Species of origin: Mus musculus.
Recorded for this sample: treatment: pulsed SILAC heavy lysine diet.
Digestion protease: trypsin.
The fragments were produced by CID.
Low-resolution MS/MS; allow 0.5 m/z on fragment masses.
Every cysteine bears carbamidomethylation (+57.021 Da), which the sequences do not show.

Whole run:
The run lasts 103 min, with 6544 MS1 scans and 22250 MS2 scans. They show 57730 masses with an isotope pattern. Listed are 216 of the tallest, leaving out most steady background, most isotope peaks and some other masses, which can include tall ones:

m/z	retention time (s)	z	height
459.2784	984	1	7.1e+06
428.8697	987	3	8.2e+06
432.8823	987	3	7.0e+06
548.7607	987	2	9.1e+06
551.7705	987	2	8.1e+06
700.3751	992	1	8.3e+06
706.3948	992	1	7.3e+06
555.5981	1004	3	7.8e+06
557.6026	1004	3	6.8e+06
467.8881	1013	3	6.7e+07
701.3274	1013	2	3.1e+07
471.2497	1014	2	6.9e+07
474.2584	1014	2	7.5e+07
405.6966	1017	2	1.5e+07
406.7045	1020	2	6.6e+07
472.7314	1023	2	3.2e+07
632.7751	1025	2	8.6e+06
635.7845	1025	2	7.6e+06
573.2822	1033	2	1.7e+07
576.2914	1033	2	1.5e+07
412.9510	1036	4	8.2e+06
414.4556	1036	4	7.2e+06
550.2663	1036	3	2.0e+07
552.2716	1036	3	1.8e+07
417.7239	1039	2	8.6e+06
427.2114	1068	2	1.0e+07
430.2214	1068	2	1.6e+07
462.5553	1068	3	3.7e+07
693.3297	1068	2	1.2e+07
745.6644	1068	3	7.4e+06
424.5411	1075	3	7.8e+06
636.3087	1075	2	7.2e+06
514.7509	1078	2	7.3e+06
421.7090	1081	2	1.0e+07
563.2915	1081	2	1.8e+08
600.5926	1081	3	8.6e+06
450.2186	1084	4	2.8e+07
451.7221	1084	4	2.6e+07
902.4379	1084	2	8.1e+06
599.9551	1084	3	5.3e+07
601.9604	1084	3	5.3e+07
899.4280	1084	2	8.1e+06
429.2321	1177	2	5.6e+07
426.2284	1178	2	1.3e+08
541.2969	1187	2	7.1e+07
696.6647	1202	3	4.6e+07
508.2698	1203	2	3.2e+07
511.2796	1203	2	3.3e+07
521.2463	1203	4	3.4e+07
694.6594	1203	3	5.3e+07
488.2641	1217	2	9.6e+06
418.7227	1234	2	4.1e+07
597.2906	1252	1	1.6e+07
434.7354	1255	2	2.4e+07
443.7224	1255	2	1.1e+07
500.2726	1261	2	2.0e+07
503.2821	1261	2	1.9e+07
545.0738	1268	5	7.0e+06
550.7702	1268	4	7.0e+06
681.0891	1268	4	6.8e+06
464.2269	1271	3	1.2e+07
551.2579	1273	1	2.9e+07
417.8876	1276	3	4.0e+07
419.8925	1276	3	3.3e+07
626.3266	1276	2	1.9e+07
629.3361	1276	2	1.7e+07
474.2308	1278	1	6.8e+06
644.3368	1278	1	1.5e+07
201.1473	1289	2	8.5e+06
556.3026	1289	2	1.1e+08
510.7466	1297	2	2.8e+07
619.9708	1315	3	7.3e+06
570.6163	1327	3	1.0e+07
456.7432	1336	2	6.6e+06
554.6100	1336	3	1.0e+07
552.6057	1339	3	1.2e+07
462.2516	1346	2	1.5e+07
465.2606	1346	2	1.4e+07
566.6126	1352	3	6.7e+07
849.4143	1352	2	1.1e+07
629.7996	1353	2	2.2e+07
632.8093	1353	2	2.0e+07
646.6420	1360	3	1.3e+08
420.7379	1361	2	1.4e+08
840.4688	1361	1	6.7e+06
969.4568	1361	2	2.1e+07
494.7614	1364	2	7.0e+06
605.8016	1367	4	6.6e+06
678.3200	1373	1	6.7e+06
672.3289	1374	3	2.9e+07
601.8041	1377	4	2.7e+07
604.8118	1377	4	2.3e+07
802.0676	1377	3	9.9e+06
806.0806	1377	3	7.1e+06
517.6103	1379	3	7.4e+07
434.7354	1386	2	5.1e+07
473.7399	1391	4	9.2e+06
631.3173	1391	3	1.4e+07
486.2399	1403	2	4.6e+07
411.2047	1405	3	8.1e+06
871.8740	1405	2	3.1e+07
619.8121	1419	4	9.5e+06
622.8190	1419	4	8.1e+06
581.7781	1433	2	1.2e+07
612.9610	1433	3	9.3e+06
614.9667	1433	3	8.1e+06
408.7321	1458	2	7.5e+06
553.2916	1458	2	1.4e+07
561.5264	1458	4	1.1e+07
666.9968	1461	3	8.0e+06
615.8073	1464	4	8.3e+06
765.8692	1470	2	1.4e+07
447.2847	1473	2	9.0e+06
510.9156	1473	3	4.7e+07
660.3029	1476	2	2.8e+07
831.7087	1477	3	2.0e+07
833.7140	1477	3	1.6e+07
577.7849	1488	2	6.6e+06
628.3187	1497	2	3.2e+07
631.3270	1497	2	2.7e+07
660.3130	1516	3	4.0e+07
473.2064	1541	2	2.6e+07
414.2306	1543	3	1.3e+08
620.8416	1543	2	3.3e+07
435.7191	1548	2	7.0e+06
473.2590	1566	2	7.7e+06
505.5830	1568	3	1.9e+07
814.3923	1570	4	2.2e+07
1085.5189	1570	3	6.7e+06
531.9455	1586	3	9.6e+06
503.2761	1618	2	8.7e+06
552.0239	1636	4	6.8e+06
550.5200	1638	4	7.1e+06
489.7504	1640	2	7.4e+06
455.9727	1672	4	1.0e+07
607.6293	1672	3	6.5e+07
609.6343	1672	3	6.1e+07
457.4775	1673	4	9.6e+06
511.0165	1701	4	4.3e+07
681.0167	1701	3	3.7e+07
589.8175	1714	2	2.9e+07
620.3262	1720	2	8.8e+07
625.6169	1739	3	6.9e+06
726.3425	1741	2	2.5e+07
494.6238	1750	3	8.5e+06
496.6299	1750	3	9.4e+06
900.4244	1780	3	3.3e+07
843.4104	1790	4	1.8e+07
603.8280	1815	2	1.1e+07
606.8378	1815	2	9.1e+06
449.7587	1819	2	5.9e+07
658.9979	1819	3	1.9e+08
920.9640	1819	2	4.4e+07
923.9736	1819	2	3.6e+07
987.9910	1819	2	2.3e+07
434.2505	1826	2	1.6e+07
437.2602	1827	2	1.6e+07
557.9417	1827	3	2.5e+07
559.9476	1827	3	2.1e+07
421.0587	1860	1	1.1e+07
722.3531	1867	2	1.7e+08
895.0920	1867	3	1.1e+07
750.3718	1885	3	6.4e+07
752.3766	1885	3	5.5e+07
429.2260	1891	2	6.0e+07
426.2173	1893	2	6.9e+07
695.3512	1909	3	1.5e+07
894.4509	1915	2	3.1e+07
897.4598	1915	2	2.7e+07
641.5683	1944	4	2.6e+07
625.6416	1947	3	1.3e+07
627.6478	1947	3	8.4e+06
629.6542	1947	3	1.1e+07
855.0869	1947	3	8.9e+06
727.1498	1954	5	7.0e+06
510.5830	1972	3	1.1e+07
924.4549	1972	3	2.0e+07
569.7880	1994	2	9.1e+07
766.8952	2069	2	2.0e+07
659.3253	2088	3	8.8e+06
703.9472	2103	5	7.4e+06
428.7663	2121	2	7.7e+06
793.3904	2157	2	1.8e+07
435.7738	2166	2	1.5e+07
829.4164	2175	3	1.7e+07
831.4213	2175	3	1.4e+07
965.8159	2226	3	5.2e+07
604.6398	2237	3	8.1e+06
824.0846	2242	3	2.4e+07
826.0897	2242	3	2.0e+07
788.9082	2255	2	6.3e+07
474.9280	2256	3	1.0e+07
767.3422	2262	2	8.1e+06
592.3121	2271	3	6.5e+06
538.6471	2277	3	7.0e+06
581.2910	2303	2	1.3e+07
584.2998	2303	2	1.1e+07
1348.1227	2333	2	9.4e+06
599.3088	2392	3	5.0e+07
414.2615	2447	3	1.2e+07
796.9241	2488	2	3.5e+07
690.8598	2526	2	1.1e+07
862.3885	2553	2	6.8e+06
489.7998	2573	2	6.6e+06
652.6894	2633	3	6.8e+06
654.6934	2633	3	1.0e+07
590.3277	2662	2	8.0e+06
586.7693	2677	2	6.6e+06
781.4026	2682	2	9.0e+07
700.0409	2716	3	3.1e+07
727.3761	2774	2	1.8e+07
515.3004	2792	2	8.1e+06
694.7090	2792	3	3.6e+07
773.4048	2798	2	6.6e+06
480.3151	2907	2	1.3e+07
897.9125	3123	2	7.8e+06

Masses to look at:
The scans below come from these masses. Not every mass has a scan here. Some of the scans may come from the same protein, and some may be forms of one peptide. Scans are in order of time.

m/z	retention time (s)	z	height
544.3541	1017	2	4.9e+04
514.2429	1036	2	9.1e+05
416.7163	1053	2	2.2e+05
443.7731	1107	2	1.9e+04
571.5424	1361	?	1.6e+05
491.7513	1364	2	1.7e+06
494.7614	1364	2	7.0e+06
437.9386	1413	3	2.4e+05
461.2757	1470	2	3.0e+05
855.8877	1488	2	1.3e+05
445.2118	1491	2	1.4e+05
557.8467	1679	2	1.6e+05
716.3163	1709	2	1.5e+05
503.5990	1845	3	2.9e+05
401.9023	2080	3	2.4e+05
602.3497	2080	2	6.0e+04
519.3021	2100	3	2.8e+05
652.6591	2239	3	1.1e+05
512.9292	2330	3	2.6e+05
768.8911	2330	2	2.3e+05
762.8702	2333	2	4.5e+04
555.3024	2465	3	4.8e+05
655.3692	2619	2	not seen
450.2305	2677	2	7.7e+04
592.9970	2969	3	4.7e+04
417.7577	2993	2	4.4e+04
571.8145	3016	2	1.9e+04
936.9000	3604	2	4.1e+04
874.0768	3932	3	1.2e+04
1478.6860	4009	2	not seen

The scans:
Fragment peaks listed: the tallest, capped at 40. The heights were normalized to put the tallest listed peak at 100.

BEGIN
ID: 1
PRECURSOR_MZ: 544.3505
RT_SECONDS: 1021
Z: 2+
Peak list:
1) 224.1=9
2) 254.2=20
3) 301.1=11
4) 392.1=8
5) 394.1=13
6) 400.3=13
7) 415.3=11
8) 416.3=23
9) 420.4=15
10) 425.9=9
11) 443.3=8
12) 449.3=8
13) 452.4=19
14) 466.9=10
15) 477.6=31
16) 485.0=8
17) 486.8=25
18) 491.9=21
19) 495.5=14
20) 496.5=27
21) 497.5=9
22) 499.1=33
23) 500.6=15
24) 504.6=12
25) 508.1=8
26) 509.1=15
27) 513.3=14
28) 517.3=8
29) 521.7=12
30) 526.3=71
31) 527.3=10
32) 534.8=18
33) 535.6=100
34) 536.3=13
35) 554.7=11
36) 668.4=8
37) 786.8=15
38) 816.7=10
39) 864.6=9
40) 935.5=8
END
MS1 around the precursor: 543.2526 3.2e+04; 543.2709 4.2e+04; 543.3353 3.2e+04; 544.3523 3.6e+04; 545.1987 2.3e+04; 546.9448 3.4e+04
First choice: SPSQK(+6)K(+6)PVAK(+6)
Probability correct: 0.99
Protein: Core histone macro-H2A.1 (Macroh2a1, Q9QZQ8)
Fragment matches:
254.2,b3-H2O
400.3,b4
420.4,y4
452.4,y8^2
535.6,p-H2O^2
554.7,y5
668.4,b6
816.7,y7
864.6,b8

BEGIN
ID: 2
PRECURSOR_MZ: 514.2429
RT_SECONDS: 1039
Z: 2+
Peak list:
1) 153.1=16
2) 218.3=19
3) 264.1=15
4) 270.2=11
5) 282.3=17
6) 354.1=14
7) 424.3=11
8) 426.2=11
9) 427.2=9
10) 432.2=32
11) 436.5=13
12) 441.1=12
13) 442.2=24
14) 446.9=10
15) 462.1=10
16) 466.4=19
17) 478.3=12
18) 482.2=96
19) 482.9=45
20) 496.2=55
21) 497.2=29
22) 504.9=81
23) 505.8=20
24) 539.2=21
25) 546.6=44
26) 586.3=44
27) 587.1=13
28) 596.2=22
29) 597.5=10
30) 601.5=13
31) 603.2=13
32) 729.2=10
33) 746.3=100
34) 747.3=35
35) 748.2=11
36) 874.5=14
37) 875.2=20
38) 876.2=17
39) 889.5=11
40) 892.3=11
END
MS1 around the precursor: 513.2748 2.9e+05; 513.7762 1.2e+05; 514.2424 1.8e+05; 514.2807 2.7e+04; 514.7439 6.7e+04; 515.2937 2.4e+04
First choice: M(ox)K(+6)CSSMQK(+6)
Probability correct: 0.99
Protein: Albumin (Alb, P07724)
Fragment matches:
153.1,y1
264.1,b2-H2O
282.3,b2
442.2,b3
504.9,p-H2O^2
586.3,y5
587.1,y5 M+1
729.2,b6-H2O or y6-NH3
746.3,y6
875.2,b7

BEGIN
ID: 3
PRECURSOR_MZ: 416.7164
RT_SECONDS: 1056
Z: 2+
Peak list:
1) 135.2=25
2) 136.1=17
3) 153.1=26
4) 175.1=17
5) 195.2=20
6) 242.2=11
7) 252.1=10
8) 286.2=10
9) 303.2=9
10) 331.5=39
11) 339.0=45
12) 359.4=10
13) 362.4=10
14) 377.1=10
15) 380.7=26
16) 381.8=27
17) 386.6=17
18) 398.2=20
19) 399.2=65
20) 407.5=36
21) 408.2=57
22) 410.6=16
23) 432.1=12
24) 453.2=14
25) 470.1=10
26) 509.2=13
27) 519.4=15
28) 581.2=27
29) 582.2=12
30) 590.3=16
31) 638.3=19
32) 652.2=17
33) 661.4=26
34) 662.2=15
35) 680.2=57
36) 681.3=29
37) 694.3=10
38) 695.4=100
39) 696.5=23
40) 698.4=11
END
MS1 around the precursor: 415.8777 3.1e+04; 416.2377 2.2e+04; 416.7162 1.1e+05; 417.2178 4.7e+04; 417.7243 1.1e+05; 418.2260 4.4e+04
First choice: HGEEQVK(+6)
Probability correct: 0.99
Protein: Phosphoglycerate mutase 2 (Pgam2, O70250)
Fragment matches:
135.2,y1-H2O
153.1,y1
195.2,b2
252.1,y2
408.2,p-H2O^2
453.2,b4
509.2,y4
581.2,b5
582.2,b5 M+1
638.3,y5
680.2,b6
681.3,b6 M+1
695.4,y6
696.5,y6 M+1

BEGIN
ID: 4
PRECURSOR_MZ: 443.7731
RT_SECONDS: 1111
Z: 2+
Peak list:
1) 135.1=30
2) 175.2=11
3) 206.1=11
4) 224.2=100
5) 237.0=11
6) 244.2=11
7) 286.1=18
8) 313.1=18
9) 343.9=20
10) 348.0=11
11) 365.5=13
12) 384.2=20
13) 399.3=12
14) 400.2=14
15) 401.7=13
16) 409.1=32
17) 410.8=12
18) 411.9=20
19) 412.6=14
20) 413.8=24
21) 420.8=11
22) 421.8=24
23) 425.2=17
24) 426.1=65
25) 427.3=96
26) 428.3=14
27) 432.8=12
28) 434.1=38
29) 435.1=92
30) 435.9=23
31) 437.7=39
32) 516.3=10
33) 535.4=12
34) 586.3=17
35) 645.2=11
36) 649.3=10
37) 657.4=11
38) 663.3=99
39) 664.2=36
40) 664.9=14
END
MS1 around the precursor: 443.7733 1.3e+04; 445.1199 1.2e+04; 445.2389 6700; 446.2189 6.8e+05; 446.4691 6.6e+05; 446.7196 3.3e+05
First choice: GATAIK(+6)DAK(+6)
Probability correct: 0.95
Protein: Phosphoglycerate mutase 2 (Pgam2, O70250)
Fragment matches:
135.1,y1-H2O
206.1,y2-H2O
224.2,y2
435.1,p-H2O^2
586.3,y5
657.4,y6
663.3,b7
664.2,b7 M+1

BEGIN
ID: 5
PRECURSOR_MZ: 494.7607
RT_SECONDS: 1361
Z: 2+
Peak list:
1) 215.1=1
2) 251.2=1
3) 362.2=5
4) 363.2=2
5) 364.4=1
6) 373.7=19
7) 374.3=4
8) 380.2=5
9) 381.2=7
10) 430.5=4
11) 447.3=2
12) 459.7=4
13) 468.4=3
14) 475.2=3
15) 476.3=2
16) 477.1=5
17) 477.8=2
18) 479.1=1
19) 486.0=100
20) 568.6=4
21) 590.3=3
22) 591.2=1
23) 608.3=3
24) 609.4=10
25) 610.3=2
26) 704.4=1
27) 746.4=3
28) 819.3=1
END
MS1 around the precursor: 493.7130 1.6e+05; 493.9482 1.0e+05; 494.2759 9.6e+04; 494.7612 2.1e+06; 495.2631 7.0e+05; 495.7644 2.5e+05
First choice: ELHLDNNK(+6)
Probability correct: 0.99
Protein: Biglycan (Bgn, P28653) (or a close relative)
Fragment matches:
215.1,a2
362.2,b3-H2O
373.7,y6^2
380.2,b3
381.2,y3
430.5,y7^2
475.2,b4-H2O
486.0,p-H2O^2
590.3,b5-H2O
608.3,b5
609.4,y5
610.3,y5 M+1
704.4,b6-H2O
746.4,y6

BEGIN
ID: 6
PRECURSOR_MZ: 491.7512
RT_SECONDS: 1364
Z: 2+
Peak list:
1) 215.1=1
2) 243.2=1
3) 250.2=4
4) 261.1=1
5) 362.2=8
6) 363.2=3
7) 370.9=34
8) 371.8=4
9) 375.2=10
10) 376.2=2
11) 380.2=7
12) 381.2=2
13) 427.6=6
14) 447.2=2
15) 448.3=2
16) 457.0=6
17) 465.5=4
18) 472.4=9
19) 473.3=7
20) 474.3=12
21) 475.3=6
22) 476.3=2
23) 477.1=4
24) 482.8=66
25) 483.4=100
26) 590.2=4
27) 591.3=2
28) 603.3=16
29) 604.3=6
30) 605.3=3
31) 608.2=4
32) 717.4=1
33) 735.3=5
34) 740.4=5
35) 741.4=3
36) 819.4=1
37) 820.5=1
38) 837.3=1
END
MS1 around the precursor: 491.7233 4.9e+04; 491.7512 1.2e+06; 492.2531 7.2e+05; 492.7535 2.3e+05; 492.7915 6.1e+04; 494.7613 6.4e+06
Compared with scan 5, the neutral mass is about 6.02 Da lighter. Shared peaks include scan 5's b3 and b5. Moved by the same mass, divided by the ion's charge: that scan's y3 to 375.2, y5 to 603.3, y6 to 740.4, y6^2 to 370.9.
First choice: ELHLDNNK
Probability correct: 0.98
Protein: Biglycan (Bgn, P28653) (or a close relative)
Fragment matches:
215.1,a2
261.1,y2
362.2,b3-H2O
370.9,y6^2
375.2,y3
376.2,y3 M+1
380.2,b3
381.2,b3 M+1
482.8,p-H2O^2
590.2,b5-H2O
591.3,b5-H2O M+1
603.3,y5
604.3,y5 M+1
608.2,b5
740.4,y6
741.4,y6 M+1

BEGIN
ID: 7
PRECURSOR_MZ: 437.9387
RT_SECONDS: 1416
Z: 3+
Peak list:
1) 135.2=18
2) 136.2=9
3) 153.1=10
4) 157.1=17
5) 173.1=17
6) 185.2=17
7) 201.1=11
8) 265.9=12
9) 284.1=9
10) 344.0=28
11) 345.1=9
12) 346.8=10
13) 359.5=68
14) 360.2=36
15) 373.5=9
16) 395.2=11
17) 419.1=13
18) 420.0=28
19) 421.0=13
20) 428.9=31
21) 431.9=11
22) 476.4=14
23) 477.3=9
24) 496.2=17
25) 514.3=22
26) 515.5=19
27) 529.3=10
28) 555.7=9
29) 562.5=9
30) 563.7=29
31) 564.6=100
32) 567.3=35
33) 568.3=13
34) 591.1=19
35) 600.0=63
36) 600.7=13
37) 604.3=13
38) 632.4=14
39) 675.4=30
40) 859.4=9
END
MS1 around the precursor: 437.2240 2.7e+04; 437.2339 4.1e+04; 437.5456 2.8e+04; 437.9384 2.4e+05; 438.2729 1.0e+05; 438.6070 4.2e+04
First choice: LAK(+6)K(+6)YEATLEK(+6)
Probability correct: 0.99
Protein: Albumin (Alb, P07724)
Fragment matches:
135.2,y1-H2O
153.1,y1
157.1,a2
185.2,b2
284.1,y5^2
373.5,b6^2
395.2,y3
496.2,y4
564.6,y9^2
567.3,y5
568.3,y5 M+1
600.0,y10^2
859.4,y7

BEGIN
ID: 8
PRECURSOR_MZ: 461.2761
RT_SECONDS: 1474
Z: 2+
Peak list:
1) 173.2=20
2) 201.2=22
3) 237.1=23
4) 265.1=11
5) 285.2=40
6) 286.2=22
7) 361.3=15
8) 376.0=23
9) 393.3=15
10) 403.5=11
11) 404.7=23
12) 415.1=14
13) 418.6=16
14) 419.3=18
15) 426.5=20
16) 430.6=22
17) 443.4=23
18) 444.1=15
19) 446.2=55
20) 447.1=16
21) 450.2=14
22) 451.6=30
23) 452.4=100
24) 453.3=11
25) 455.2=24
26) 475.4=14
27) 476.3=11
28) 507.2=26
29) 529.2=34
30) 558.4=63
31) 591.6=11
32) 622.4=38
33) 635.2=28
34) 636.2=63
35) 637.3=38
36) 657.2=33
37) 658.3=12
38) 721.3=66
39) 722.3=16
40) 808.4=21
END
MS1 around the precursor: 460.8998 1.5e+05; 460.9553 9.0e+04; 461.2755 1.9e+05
First choice: LSVDYGK(+6)K(+6)
Probability correct: 0.99
Protein: Tubulin alpha-1A chain (Tuba1a, P68369) (or a close relative)
Fragment matches:
173.2,a2
201.2,b2
361.3,y6^2
404.7,y7^2
415.1,b4
452.4,p-H2O^2
507.2,y4
622.4,y5
635.2,b6
721.3,y6
722.3,y6 M+1
808.4,y7

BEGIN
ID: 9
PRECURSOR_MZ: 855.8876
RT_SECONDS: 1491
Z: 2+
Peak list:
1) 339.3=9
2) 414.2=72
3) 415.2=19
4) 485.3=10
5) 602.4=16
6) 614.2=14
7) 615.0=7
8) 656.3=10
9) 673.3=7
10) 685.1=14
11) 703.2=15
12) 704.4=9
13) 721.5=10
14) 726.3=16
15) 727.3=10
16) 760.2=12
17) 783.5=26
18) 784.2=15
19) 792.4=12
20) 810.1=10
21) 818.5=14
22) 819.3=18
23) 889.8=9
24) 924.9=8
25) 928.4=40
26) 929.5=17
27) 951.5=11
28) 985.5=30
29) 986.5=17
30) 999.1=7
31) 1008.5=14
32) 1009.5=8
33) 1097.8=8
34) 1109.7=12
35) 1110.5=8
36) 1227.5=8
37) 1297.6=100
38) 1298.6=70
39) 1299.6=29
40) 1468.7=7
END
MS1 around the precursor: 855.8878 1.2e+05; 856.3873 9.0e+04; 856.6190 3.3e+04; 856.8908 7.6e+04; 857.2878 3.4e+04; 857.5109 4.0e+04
First choice: not identified

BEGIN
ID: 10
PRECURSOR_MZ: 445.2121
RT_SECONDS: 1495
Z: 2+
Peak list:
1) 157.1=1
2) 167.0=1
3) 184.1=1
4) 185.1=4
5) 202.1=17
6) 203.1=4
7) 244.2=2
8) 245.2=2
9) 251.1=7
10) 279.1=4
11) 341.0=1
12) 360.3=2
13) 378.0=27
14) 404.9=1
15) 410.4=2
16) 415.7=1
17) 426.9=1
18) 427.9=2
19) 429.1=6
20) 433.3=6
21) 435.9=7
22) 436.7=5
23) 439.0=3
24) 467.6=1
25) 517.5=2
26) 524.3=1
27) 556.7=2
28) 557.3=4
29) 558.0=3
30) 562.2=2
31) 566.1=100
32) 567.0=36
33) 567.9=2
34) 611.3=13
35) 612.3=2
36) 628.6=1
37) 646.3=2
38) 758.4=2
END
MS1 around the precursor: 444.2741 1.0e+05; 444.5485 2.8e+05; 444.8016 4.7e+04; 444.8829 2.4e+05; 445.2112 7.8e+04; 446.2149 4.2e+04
First choice: MFSAENGK(+6)
Probability correct: 0.85
Protein: Transaldolase (Taldo1, Q93092)
Fragment matches:
251.1,a2
279.1,b2
566.1,b5
567.0,b5 M+1
611.3,y6
612.3,y6 M+1
758.4,y7

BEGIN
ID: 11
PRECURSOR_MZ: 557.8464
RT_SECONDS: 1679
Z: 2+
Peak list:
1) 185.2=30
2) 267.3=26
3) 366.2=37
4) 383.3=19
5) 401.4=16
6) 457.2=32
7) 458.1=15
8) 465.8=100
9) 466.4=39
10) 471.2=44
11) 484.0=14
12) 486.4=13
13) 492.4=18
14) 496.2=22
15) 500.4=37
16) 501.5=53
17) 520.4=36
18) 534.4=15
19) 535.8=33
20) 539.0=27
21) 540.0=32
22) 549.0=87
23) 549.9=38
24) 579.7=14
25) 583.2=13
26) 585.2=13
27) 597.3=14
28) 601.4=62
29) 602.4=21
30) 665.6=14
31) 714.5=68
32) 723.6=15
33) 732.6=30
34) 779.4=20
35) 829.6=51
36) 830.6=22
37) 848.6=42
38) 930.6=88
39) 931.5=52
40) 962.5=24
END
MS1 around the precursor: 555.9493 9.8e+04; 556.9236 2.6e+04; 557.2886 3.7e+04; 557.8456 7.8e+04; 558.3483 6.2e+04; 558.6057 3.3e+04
First choice: LATDLTK(+6)VNK(+6)
Probability correct: 0.99
Protein: Albumin (Alb, P07724)
Fragment matches:
185.2,b2
267.3,y2
366.2,y3
383.3,b4-H2O
401.4,b4
465.8,y8^2
486.4,a5
492.4,y9-H2O^2
496.2,b5-H2O
500.4,y4
501.5,y9^2
549.0,p-H2O^2
597.3,b6-H2O
601.4,y5
602.4,y5 M+1
714.5,y6
829.6,y7
848.6,b8
930.6,y8
931.5,y8 M+1
962.5,b9

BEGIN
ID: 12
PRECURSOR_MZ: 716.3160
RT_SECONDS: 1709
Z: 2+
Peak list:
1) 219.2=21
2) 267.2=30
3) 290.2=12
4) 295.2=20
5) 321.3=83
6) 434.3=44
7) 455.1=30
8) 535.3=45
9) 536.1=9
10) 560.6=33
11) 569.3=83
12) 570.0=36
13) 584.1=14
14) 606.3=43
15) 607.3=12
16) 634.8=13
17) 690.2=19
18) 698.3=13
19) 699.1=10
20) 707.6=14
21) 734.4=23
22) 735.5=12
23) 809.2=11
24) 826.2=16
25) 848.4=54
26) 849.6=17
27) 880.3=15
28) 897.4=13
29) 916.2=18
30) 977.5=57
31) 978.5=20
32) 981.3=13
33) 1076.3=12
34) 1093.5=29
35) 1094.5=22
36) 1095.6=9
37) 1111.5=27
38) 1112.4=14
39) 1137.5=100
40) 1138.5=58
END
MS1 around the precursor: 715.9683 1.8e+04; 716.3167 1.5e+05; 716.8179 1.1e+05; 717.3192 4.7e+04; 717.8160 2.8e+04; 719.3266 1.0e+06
First choice: YMCENQATISSK
Probability correct: 0.99
Protein: Albumin (Alb, P07724)
Fragment matches:
267.2,a2
295.2,b2
321.3,y3
434.3,y4
455.1,b3
535.3,y5
569.3,y10^2
584.1,b4
606.3,y6
607.3,y6 M+1
634.8,y11^2
698.3,b5
707.6,p-H2O^2
734.4,y7
735.5,y7 M+1
809.2,b6-NH3
826.2,b6
848.4,y8
849.6,y8 M+1
880.3,b7-NH3
897.4,b7
977.5,y9
978.5,y9 M+1
981.3,b8-NH3
1093.5,b9-H2O
1111.5,b9
1112.4,b9 M+1
1137.5,y10
1138.5,y10 M+1

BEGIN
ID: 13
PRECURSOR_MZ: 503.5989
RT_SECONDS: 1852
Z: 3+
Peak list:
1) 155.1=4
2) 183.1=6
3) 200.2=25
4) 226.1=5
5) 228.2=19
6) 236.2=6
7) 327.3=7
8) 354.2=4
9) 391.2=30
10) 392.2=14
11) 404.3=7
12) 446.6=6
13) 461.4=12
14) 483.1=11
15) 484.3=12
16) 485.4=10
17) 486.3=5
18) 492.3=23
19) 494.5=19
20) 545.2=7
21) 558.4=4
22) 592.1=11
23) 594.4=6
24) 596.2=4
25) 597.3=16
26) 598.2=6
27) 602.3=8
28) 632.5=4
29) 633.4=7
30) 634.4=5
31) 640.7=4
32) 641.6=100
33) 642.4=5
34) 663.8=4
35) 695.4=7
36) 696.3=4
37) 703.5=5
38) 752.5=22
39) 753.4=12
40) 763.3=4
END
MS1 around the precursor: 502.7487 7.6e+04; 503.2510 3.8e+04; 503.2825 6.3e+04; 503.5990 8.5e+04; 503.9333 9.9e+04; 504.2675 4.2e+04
First choice: NLVK(+6)TNCDLYEK(+6)
Probability correct: 0.30
Protein: Albumin (Alb, P07724), if the peptide is right
Fragment matches:
200.2,a2
228.2,b2
327.3,b3
461.4,b4
558.4,y4
592.1,y9^2
641.6,y10^2

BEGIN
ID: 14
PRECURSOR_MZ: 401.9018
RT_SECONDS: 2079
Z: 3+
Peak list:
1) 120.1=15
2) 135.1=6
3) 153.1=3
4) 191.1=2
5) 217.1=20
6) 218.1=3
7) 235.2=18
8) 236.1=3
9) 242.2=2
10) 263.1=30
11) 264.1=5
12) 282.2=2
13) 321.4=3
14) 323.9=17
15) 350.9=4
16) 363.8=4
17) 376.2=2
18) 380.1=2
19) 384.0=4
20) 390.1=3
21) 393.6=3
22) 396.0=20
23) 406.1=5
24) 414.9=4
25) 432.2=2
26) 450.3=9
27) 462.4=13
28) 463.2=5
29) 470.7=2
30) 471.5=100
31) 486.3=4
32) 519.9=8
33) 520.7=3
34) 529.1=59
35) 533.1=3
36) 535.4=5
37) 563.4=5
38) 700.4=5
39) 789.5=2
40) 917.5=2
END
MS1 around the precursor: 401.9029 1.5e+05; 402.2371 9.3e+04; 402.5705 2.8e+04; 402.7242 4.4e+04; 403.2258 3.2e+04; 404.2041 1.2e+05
First choice: FDIQHIYK(+6)K(+6)
Probability correct: 0.99
Protein: Ribonuclease 2B (Rnase2b, O35292)
Fragment matches:
120.1,imm. F
153.1,y1
235.2,a2
263.1,b2
282.2,y4^2
321.4,b5^2
350.9,y5^2
376.2,b3
396.0,p-H2O^3
414.9,y6^2
432.2,y3-H2O
450.3,y3
462.4,y7-H2O^2
471.5,y7^2
486.3,b4-H2O
519.9,y8-H2O^2
529.1,y8^2
563.4,y4
700.4,y5
917.5,b7

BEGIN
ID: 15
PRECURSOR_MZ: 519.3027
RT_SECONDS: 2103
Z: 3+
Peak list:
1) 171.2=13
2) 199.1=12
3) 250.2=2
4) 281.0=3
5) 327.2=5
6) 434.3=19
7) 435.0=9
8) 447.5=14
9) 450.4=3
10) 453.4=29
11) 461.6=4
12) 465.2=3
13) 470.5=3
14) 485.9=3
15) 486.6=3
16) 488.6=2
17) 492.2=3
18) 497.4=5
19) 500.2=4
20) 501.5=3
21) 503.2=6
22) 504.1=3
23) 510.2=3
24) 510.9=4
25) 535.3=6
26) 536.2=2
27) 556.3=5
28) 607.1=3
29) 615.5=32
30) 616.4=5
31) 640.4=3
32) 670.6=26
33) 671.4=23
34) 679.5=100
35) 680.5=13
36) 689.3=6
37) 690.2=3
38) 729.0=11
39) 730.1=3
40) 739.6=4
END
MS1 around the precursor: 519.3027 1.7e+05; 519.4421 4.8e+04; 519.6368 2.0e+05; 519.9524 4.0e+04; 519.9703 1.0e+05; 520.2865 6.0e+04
First choice: VVQCSDLGLK(+6)TVPK(+6)
Probability correct: 0.99
Protein: Biglycan (Bgn, P28653)
Fragment matches:
171.2,a2
199.1,b2
250.2,y2
327.2,b3
434.3,y8^2
450.4,y4
453.4,y12^3
535.3,y10^2
615.5,y11^2
670.6,y12-H2O^2
679.5,y12^2
689.3,b6
690.2,b6 M+1
729.0,y13^2

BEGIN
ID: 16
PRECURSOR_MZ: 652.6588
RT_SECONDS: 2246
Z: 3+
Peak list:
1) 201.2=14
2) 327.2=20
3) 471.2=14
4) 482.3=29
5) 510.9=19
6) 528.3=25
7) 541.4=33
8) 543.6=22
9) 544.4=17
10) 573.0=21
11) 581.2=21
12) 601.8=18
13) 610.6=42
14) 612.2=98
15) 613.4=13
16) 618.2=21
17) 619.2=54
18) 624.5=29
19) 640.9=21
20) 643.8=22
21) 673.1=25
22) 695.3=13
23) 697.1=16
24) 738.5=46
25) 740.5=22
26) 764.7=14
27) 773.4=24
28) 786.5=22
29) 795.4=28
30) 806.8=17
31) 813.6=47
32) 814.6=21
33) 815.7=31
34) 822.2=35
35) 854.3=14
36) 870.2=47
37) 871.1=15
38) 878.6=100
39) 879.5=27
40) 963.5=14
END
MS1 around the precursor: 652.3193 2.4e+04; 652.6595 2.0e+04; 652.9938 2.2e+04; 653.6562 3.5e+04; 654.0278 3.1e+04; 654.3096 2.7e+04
First choice: AELAK(+6)YMCENQATISSK(+6)
Probability correct: 0.99
Protein: Albumin (Alb, P07724)
Fragment matches:
201.2,b2
327.2,y3
541.4,y5
612.2,y6
613.4,y6 M+1
673.1,b11^2
740.5,y7
786.5,y13^2
795.4,b7-H2O
813.6,b7
814.6,b7 M+1
815.7,b14^2
822.2,y14^2
854.3,y8
878.6,y15^2

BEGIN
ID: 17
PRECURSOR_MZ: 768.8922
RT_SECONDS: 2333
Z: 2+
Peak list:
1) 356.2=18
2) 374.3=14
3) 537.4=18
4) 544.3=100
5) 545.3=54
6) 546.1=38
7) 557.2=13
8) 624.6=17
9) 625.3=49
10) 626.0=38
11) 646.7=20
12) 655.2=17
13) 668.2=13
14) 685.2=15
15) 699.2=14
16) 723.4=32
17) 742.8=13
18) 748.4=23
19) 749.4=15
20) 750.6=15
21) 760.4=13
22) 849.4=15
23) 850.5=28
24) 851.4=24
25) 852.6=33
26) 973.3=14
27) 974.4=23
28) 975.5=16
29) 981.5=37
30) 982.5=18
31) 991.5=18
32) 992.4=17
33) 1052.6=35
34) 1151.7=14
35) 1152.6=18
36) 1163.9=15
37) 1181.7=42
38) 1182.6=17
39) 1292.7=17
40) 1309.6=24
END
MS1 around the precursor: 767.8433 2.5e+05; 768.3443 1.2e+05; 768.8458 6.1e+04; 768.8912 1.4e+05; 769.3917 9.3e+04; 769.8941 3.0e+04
First choice: NLQEAEEWYK(+6)SK(+6)
Probability correct: 0.99
Protein: Vimentin (Vim, P20152) (or a close relative)
Fragment matches:
356.2,b3
374.3,y3
537.4,y4
685.2,b6
723.4,y5
852.6,y6
981.5,y7
982.5,y7 M+1
1052.6,y8
1181.7,y9
1182.6,y9 M+1
1309.6,y10

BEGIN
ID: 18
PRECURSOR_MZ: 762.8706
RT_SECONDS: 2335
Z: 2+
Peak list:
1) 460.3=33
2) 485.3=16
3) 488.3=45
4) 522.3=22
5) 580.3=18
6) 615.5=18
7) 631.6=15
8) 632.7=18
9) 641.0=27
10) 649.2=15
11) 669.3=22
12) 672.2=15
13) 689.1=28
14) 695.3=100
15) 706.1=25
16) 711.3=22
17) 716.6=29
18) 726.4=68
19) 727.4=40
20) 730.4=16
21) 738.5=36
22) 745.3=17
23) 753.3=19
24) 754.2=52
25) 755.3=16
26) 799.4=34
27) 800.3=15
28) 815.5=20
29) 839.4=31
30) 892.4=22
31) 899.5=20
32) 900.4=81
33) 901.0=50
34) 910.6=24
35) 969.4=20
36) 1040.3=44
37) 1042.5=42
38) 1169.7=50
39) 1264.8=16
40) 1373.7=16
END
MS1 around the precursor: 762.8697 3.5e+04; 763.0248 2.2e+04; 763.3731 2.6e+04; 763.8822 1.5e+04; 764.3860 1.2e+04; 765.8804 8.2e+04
Against scan 17, the neutral mass is about 12.04 Da lighter. Shifted by that mass: scan 17's y5 to 711.3, y7 to 969.4, y8 to 1040.3, y9 to 1169.7.
First choice: NLQEAEEWYKSK
Probability correct: 0.99
Protein: Vimentin (Vim, P20152) (or a close relative)
Fragment matches:
485.3,b4 or y7^2
649.2,y10^2
706.1,y11^2
711.3,y5
754.2,p-H2O^2
969.4,y7
1040.3,y8
1169.7,y9

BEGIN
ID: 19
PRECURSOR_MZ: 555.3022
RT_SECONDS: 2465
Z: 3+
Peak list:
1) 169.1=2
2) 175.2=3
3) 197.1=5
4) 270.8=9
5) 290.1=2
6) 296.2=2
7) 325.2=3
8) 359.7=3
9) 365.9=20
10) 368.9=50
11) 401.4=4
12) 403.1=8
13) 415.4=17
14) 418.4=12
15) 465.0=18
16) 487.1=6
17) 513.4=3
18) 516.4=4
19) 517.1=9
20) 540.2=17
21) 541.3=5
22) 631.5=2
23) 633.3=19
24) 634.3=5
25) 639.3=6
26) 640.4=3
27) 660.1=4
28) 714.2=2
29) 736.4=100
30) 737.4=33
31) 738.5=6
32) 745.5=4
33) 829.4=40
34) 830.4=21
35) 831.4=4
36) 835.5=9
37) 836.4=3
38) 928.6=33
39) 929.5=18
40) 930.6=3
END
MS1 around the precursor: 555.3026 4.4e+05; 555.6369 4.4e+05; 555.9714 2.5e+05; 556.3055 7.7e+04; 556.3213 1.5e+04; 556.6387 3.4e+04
First choice: DRPTYPVVPVHLDR
Probability correct: 0.99
Protein: Ribonuclease 2B (Rnase2b, O35292)
Fragment matches:
175.2,y1
270.8,y4^2
290.1,y2
365.9,b6^2
368.9,y6^2
403.1,y3
415.4,b7^2
418.4,y7^2
465.0,b8^2 or y12^3
513.4,b9^2
516.4,y9^2
517.1,y13^3
540.2,y4
541.3,y4 M+1
631.5,b11^2
633.3,b5
634.3,b5 M+1
639.3,y5
640.4,y5 M+1
736.4,y6
737.4,y6 M+1
745.5,b13^2
829.4,b7
830.4,b7 M+1
835.5,y7
836.4,y7 M+1
928.6,b8
929.5,b8 M+1

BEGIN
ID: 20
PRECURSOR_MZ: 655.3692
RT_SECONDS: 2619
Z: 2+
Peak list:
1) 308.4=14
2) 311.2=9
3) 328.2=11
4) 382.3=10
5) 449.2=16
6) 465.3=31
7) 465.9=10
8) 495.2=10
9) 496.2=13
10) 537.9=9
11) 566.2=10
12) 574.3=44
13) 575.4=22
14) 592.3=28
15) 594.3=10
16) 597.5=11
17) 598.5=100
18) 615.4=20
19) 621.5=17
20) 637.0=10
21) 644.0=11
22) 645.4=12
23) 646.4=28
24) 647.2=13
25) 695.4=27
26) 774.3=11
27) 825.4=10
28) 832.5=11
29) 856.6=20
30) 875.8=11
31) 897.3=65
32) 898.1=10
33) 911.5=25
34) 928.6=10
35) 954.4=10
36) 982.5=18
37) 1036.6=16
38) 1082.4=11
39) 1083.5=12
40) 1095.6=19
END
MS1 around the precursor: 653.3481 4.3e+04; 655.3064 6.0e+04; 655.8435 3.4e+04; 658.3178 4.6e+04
First choice: TLLASEEAIAASK(+6)
Probability correct: 0.99
Protein: Myomesin-1 (Myom1, Q62234)
Fragment matches:
311.2,y3
328.2,b3
382.3,y4
495.2,y5
615.4,b6
646.4,p-H2O^2
695.4,y7
911.5,y9
928.6,b9
982.5,y10
1095.6,y11

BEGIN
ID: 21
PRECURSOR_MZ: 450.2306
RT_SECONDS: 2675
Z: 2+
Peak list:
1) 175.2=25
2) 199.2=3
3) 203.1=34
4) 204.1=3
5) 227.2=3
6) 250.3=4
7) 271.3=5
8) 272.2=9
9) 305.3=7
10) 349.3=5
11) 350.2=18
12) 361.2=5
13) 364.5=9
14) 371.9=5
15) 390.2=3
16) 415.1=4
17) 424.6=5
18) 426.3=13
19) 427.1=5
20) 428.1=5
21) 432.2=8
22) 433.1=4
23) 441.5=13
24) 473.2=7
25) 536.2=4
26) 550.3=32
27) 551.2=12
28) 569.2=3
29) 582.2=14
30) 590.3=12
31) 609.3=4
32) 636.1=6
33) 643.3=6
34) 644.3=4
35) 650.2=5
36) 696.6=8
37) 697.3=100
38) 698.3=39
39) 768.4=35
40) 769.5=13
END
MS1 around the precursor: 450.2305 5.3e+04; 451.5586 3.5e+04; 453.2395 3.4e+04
First choice: MAFWNPK(+6)
Probability correct: 0.99
Protein: Glutathione S-transferase Mu 2 (Gstm2, P15626)
Fragment matches:
175.2,a2
203.1,b2
250.3,y2
349.3,y5^2
350.2,b3
441.5,p-H2O^2
536.2,b4
550.3,y4
551.2,y4 M+1
650.2,b5
697.3,y5
698.3,y5 M+1
768.4,y6
769.5,y6 M+1

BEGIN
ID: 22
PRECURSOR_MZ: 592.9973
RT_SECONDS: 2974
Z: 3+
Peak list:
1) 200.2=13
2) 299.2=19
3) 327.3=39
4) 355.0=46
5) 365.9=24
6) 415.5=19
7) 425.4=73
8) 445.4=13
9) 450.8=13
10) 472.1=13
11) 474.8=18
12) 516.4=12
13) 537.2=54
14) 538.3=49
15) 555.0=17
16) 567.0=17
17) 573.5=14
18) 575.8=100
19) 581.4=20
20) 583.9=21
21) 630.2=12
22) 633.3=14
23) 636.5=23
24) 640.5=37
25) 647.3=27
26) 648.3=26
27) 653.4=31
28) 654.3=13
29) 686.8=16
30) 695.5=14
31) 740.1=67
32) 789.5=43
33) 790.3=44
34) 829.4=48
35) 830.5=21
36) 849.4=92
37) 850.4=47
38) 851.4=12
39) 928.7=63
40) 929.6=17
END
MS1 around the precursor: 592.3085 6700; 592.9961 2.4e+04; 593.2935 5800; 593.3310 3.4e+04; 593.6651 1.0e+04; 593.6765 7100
Compared with scan 19, the neutral mass is about 113.09 Da heavier. Shared peaks include scan 19's b5, b6^2, b7, b7^2 and b8. Shifted by that mass, divided by the ion's charge: scan 19's y3 to 516.4 (y4 here), y4 to 653.4 (y5 here), y4^2 to 327.3 (y5^2 here), y6 to 849.4 (y7 here), y6^2 to 425.4 (y7^2 here).
First choice: DRPTYPVVPVHLDRL
Probability correct: 0.99
Protein: Ribonuclease 2B (Rnase2b, O35292)
Fragment matches:
327.3,y5^2
365.9,b6^2
415.5,b7^2
425.4,y7^2
474.8,y8^2
516.4,y4
633.3,b5
653.4,y5
829.4,b7
830.5,b7 M+1
849.4,y7
850.4,y7 M+1
928.7,b8
929.6,b8 M+1

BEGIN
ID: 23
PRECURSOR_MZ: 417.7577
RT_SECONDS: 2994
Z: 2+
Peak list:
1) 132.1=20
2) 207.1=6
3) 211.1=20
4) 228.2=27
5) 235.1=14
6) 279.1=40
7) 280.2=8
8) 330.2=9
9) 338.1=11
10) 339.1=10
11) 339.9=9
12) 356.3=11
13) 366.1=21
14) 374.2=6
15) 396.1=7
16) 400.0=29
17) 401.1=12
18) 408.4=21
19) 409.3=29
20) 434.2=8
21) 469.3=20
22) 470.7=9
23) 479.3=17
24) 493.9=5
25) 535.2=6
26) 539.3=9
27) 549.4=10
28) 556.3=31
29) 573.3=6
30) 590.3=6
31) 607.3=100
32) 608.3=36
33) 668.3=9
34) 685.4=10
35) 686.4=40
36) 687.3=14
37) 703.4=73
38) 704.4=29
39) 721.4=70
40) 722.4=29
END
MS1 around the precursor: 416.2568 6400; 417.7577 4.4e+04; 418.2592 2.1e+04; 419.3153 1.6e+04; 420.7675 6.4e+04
First choice: LNKLSFL
Probability correct: 0.99
Protein: Mimecan (Ogn, Q62000) (or a close relative)
Fragment matches:
132.1,y1
211.1,b2-NH3
228.2,b2
235.1,b4^2
279.1,y2
338.1,b3-H2O
356.3,b3
366.1,y3
469.3,b4
479.3,y4
539.3,b5-NH3
556.3,b5
590.3,y5-NH3
607.3,y5
608.3,y5 M+1
685.4,b6-H2O
703.4,b6
721.4,y6
722.4,y6 M+1

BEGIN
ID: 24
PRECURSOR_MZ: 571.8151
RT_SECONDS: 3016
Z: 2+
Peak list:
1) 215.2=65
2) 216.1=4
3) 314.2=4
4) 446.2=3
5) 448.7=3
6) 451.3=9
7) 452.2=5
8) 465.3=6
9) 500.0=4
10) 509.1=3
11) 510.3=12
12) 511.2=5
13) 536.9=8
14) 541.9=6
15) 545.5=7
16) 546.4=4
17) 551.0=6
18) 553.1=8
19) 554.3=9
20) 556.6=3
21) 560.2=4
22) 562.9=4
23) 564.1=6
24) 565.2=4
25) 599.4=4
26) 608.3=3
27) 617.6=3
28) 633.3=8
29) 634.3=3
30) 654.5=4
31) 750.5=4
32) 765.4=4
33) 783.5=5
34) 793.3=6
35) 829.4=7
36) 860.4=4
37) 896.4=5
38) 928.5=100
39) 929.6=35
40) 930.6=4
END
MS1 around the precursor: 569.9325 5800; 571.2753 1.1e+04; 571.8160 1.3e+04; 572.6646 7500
Compared with scan 19, this peptide measures about 521.27 Da lighter. The peaks in common include scan 19's b5, b7 and b8. Moved by the same mass: that scan's y6 to 215.2 (y2 here), y7 to 314.2 (y3 here).
First choice: DRPTYPVVPV
Probability correct: 0.55
Protein: Ribonuclease 2B (Rnase2b, O35292), if the peptide is right
Fragment matches:
215.2,y2
314.2,y3
510.3,y5
511.2,y5 M+1
562.9,p-H2O^2
633.3,b5
634.3,b5 M+1
829.4,b7
928.5,b8
929.6,b8 M+1

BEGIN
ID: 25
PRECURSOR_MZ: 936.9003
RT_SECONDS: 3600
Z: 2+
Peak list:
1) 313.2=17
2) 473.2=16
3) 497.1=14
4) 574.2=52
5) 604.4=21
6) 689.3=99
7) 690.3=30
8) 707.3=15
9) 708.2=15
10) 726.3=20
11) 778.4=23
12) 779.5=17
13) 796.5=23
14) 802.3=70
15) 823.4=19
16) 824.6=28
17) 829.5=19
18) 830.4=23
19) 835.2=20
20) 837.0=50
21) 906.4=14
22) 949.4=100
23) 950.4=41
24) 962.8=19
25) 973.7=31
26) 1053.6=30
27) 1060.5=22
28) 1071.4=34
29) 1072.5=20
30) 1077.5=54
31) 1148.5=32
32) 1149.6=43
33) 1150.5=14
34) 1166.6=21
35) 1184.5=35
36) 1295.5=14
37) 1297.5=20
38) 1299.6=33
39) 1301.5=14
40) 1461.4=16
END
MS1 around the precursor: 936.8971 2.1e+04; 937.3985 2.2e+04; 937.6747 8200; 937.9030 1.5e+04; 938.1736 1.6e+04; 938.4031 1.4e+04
First choice: TVM(ox)DDFAQFLDTCCK(+6)
Probability correct: 0.99
Protein: Albumin (Alb, P07724)
Fragment matches:
313.2,y2
473.2,y3
574.2,y4
689.3,y5
690.3,y5 M+1
707.3,b6-H2O
778.4,b7-H2O
796.5,b7
802.3,y6
837.0,y13^2
906.4,b8-H2O
949.4,y7
950.4,y7 M+1
1060.5,y8-NH3
1071.4,b9
1072.5,b9 M+1
1077.5,y8
1148.5,y9
1166.6,b10-H2O
1184.5,b10
1295.5,y10
1299.6,b11

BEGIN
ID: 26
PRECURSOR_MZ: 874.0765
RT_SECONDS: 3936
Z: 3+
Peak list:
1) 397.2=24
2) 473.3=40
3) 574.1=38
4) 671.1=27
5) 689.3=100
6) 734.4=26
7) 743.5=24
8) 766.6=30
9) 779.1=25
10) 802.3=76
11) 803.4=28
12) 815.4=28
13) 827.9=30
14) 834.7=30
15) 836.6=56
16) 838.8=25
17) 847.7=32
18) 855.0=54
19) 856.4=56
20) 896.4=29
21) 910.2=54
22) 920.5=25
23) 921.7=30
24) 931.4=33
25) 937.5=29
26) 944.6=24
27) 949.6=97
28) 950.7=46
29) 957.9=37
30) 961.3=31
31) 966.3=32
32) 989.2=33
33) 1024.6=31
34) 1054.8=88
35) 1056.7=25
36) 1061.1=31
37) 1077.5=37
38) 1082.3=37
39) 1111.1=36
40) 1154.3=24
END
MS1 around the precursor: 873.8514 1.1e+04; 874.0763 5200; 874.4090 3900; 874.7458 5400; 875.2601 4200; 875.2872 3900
Relative to scan 25, this peptide measures about 747.42 Da heavier. The peaks in common include that scan's y3, y4, y5, y6, y7 and y8.
First choice: ATAEQLK(+6)TVM(ox)DDFAQFLDTCCK(+6)
Probability correct: 0.90
Protein: Albumin (Alb, P07724)
Fragment matches:
473.3,y3
574.1,y4
689.3,y5
802.3,y6
803.4,y6 M+1
836.6,b15^2
910.2,b16^2
920.5,a9
949.6,y7
950.7,y7 M+1
966.3,b17^2
1077.5,y8
1154.3,b20^2

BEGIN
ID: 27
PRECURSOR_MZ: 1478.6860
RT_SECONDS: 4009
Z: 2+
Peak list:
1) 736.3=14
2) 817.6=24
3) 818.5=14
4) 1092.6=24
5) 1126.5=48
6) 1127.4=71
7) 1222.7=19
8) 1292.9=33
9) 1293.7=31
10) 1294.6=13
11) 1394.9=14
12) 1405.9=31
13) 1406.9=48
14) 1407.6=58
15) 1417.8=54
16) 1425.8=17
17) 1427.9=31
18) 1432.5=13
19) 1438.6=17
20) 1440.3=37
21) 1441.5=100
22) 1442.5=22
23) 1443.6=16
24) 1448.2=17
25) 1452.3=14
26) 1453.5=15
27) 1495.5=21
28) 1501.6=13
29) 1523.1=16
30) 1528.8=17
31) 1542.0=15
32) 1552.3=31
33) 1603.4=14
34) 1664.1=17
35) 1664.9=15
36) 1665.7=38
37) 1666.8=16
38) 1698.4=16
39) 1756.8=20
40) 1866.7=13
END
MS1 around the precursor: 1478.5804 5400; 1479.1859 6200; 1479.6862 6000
First choice: CCAEANPPACYGTVLAEFQPLVEEPK(+6)
Probability correct: 0.80
Protein: Albumin (Alb, P07724), if the peptide is right
Fragment matches:
817.6,y7
818.5,y7 M+1
1092.6,y9
1126.5,y20^2
1292.9,y11
1405.9,y12

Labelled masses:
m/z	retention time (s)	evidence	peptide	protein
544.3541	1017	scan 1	SPSQK(+6)K(+6)PVAK(+6)	Macroh2a1
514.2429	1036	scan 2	M(ox)K(+6)CSSMQK(+6)	Alb
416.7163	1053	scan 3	HGEEQVK(+6)	Pgam2
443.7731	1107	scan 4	GATAIK(+6)DAK(+6)	Pgam2
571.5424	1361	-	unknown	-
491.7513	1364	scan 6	ELHLDNNK	Bgn (or a close relative)
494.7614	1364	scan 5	ELHLDNNK(+6)	Bgn (or a close relative)
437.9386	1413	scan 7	LAK(+6)K(+6)YEATLEK(+6)	Alb
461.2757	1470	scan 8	LSVDYGK(+6)K(+6)	Tuba1a (or a close relative)
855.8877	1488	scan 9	unknown	-
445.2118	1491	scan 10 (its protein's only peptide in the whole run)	MFSAENGK(+6)	Taldo1 (rests on one peptide)
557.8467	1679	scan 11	LATDLTK(+6)VNK(+6)	Alb
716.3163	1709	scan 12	YMCENQATISSK	Alb
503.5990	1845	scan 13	NLVK(+6)TNCDLYEK(+6) (only a guess)	Alb, if the peptide is right
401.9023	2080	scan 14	FDIQHIYK(+6)K(+6)	Rnase2b
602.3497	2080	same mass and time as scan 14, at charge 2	FDIQHIYK(+6)K(+6)	Rnase2b
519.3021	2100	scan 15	VVQCSDLGLK(+6)TVPK(+6)	Bgn
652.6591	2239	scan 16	AELAK(+6)YMCENQATISSK(+6)	Alb
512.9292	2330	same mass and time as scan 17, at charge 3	NLQEAEEWYK(+6)SK(+6)	Vim (or a close relative)
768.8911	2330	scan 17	NLQEAEEWYK(+6)SK(+6)	Vim (or a close relative)
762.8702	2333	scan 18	NLQEAEEWYKSK	Vim (or a close relative)
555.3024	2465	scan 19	DRPTYPVVPVHLDR	Rnase2b
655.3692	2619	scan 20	TLLASEEAIAASK(+6)	Myom1
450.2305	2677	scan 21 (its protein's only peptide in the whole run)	MAFWNPK(+6)	Gstm2 (rests on one peptide)
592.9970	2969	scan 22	DRPTYPVVPVHLDRL	Rnase2b
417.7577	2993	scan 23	LNKLSFL	Ogn (or a close relative)
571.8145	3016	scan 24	DRPTYPVVPV (uncertain)	Rnase2b, if the peptide is right
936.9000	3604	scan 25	TVM(ox)DDFAQFLDTCCK(+6)	Alb
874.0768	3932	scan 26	ATAEQLK(+6)TVM(ox)DDFAQFLDTCCK(+6)	Alb
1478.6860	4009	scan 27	CCAEANPPACYGTVLAEFQPLVEEPK(+6) (uncertain)	Alb, if the peptide is right

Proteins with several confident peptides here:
- Scans 2, 7, 11, 12, 16, 25 and 26: 7 peptides of Albumin (Alb, P07724). These scans cover residues 222-229, 258-267, 282-298, 373-383 and 563-584 of its 608 residues. Scans 13 and 27 may belong here too.
- Scans 3 and 4: 2 peptides of Phosphoglycerate mutase 2 (Pgam2, O70250). These scans cover residues 41-49 and 107-113 of its 253 residues.
- Scans 5, 6 and 15: 2 peptides of Biglycan (Bgn, P28653). These scans cover residues 74-87 and 282-289 of its 369 residues. 1 of the peptides could also come from a close relative.
- Scans 14, 19 and 22: 3 peptides of Ribonuclease 2B (Rnase2b, O35292). These scans cover residues 34-42 and 140-154 of its 155 residues. Scan 24 may belong here too.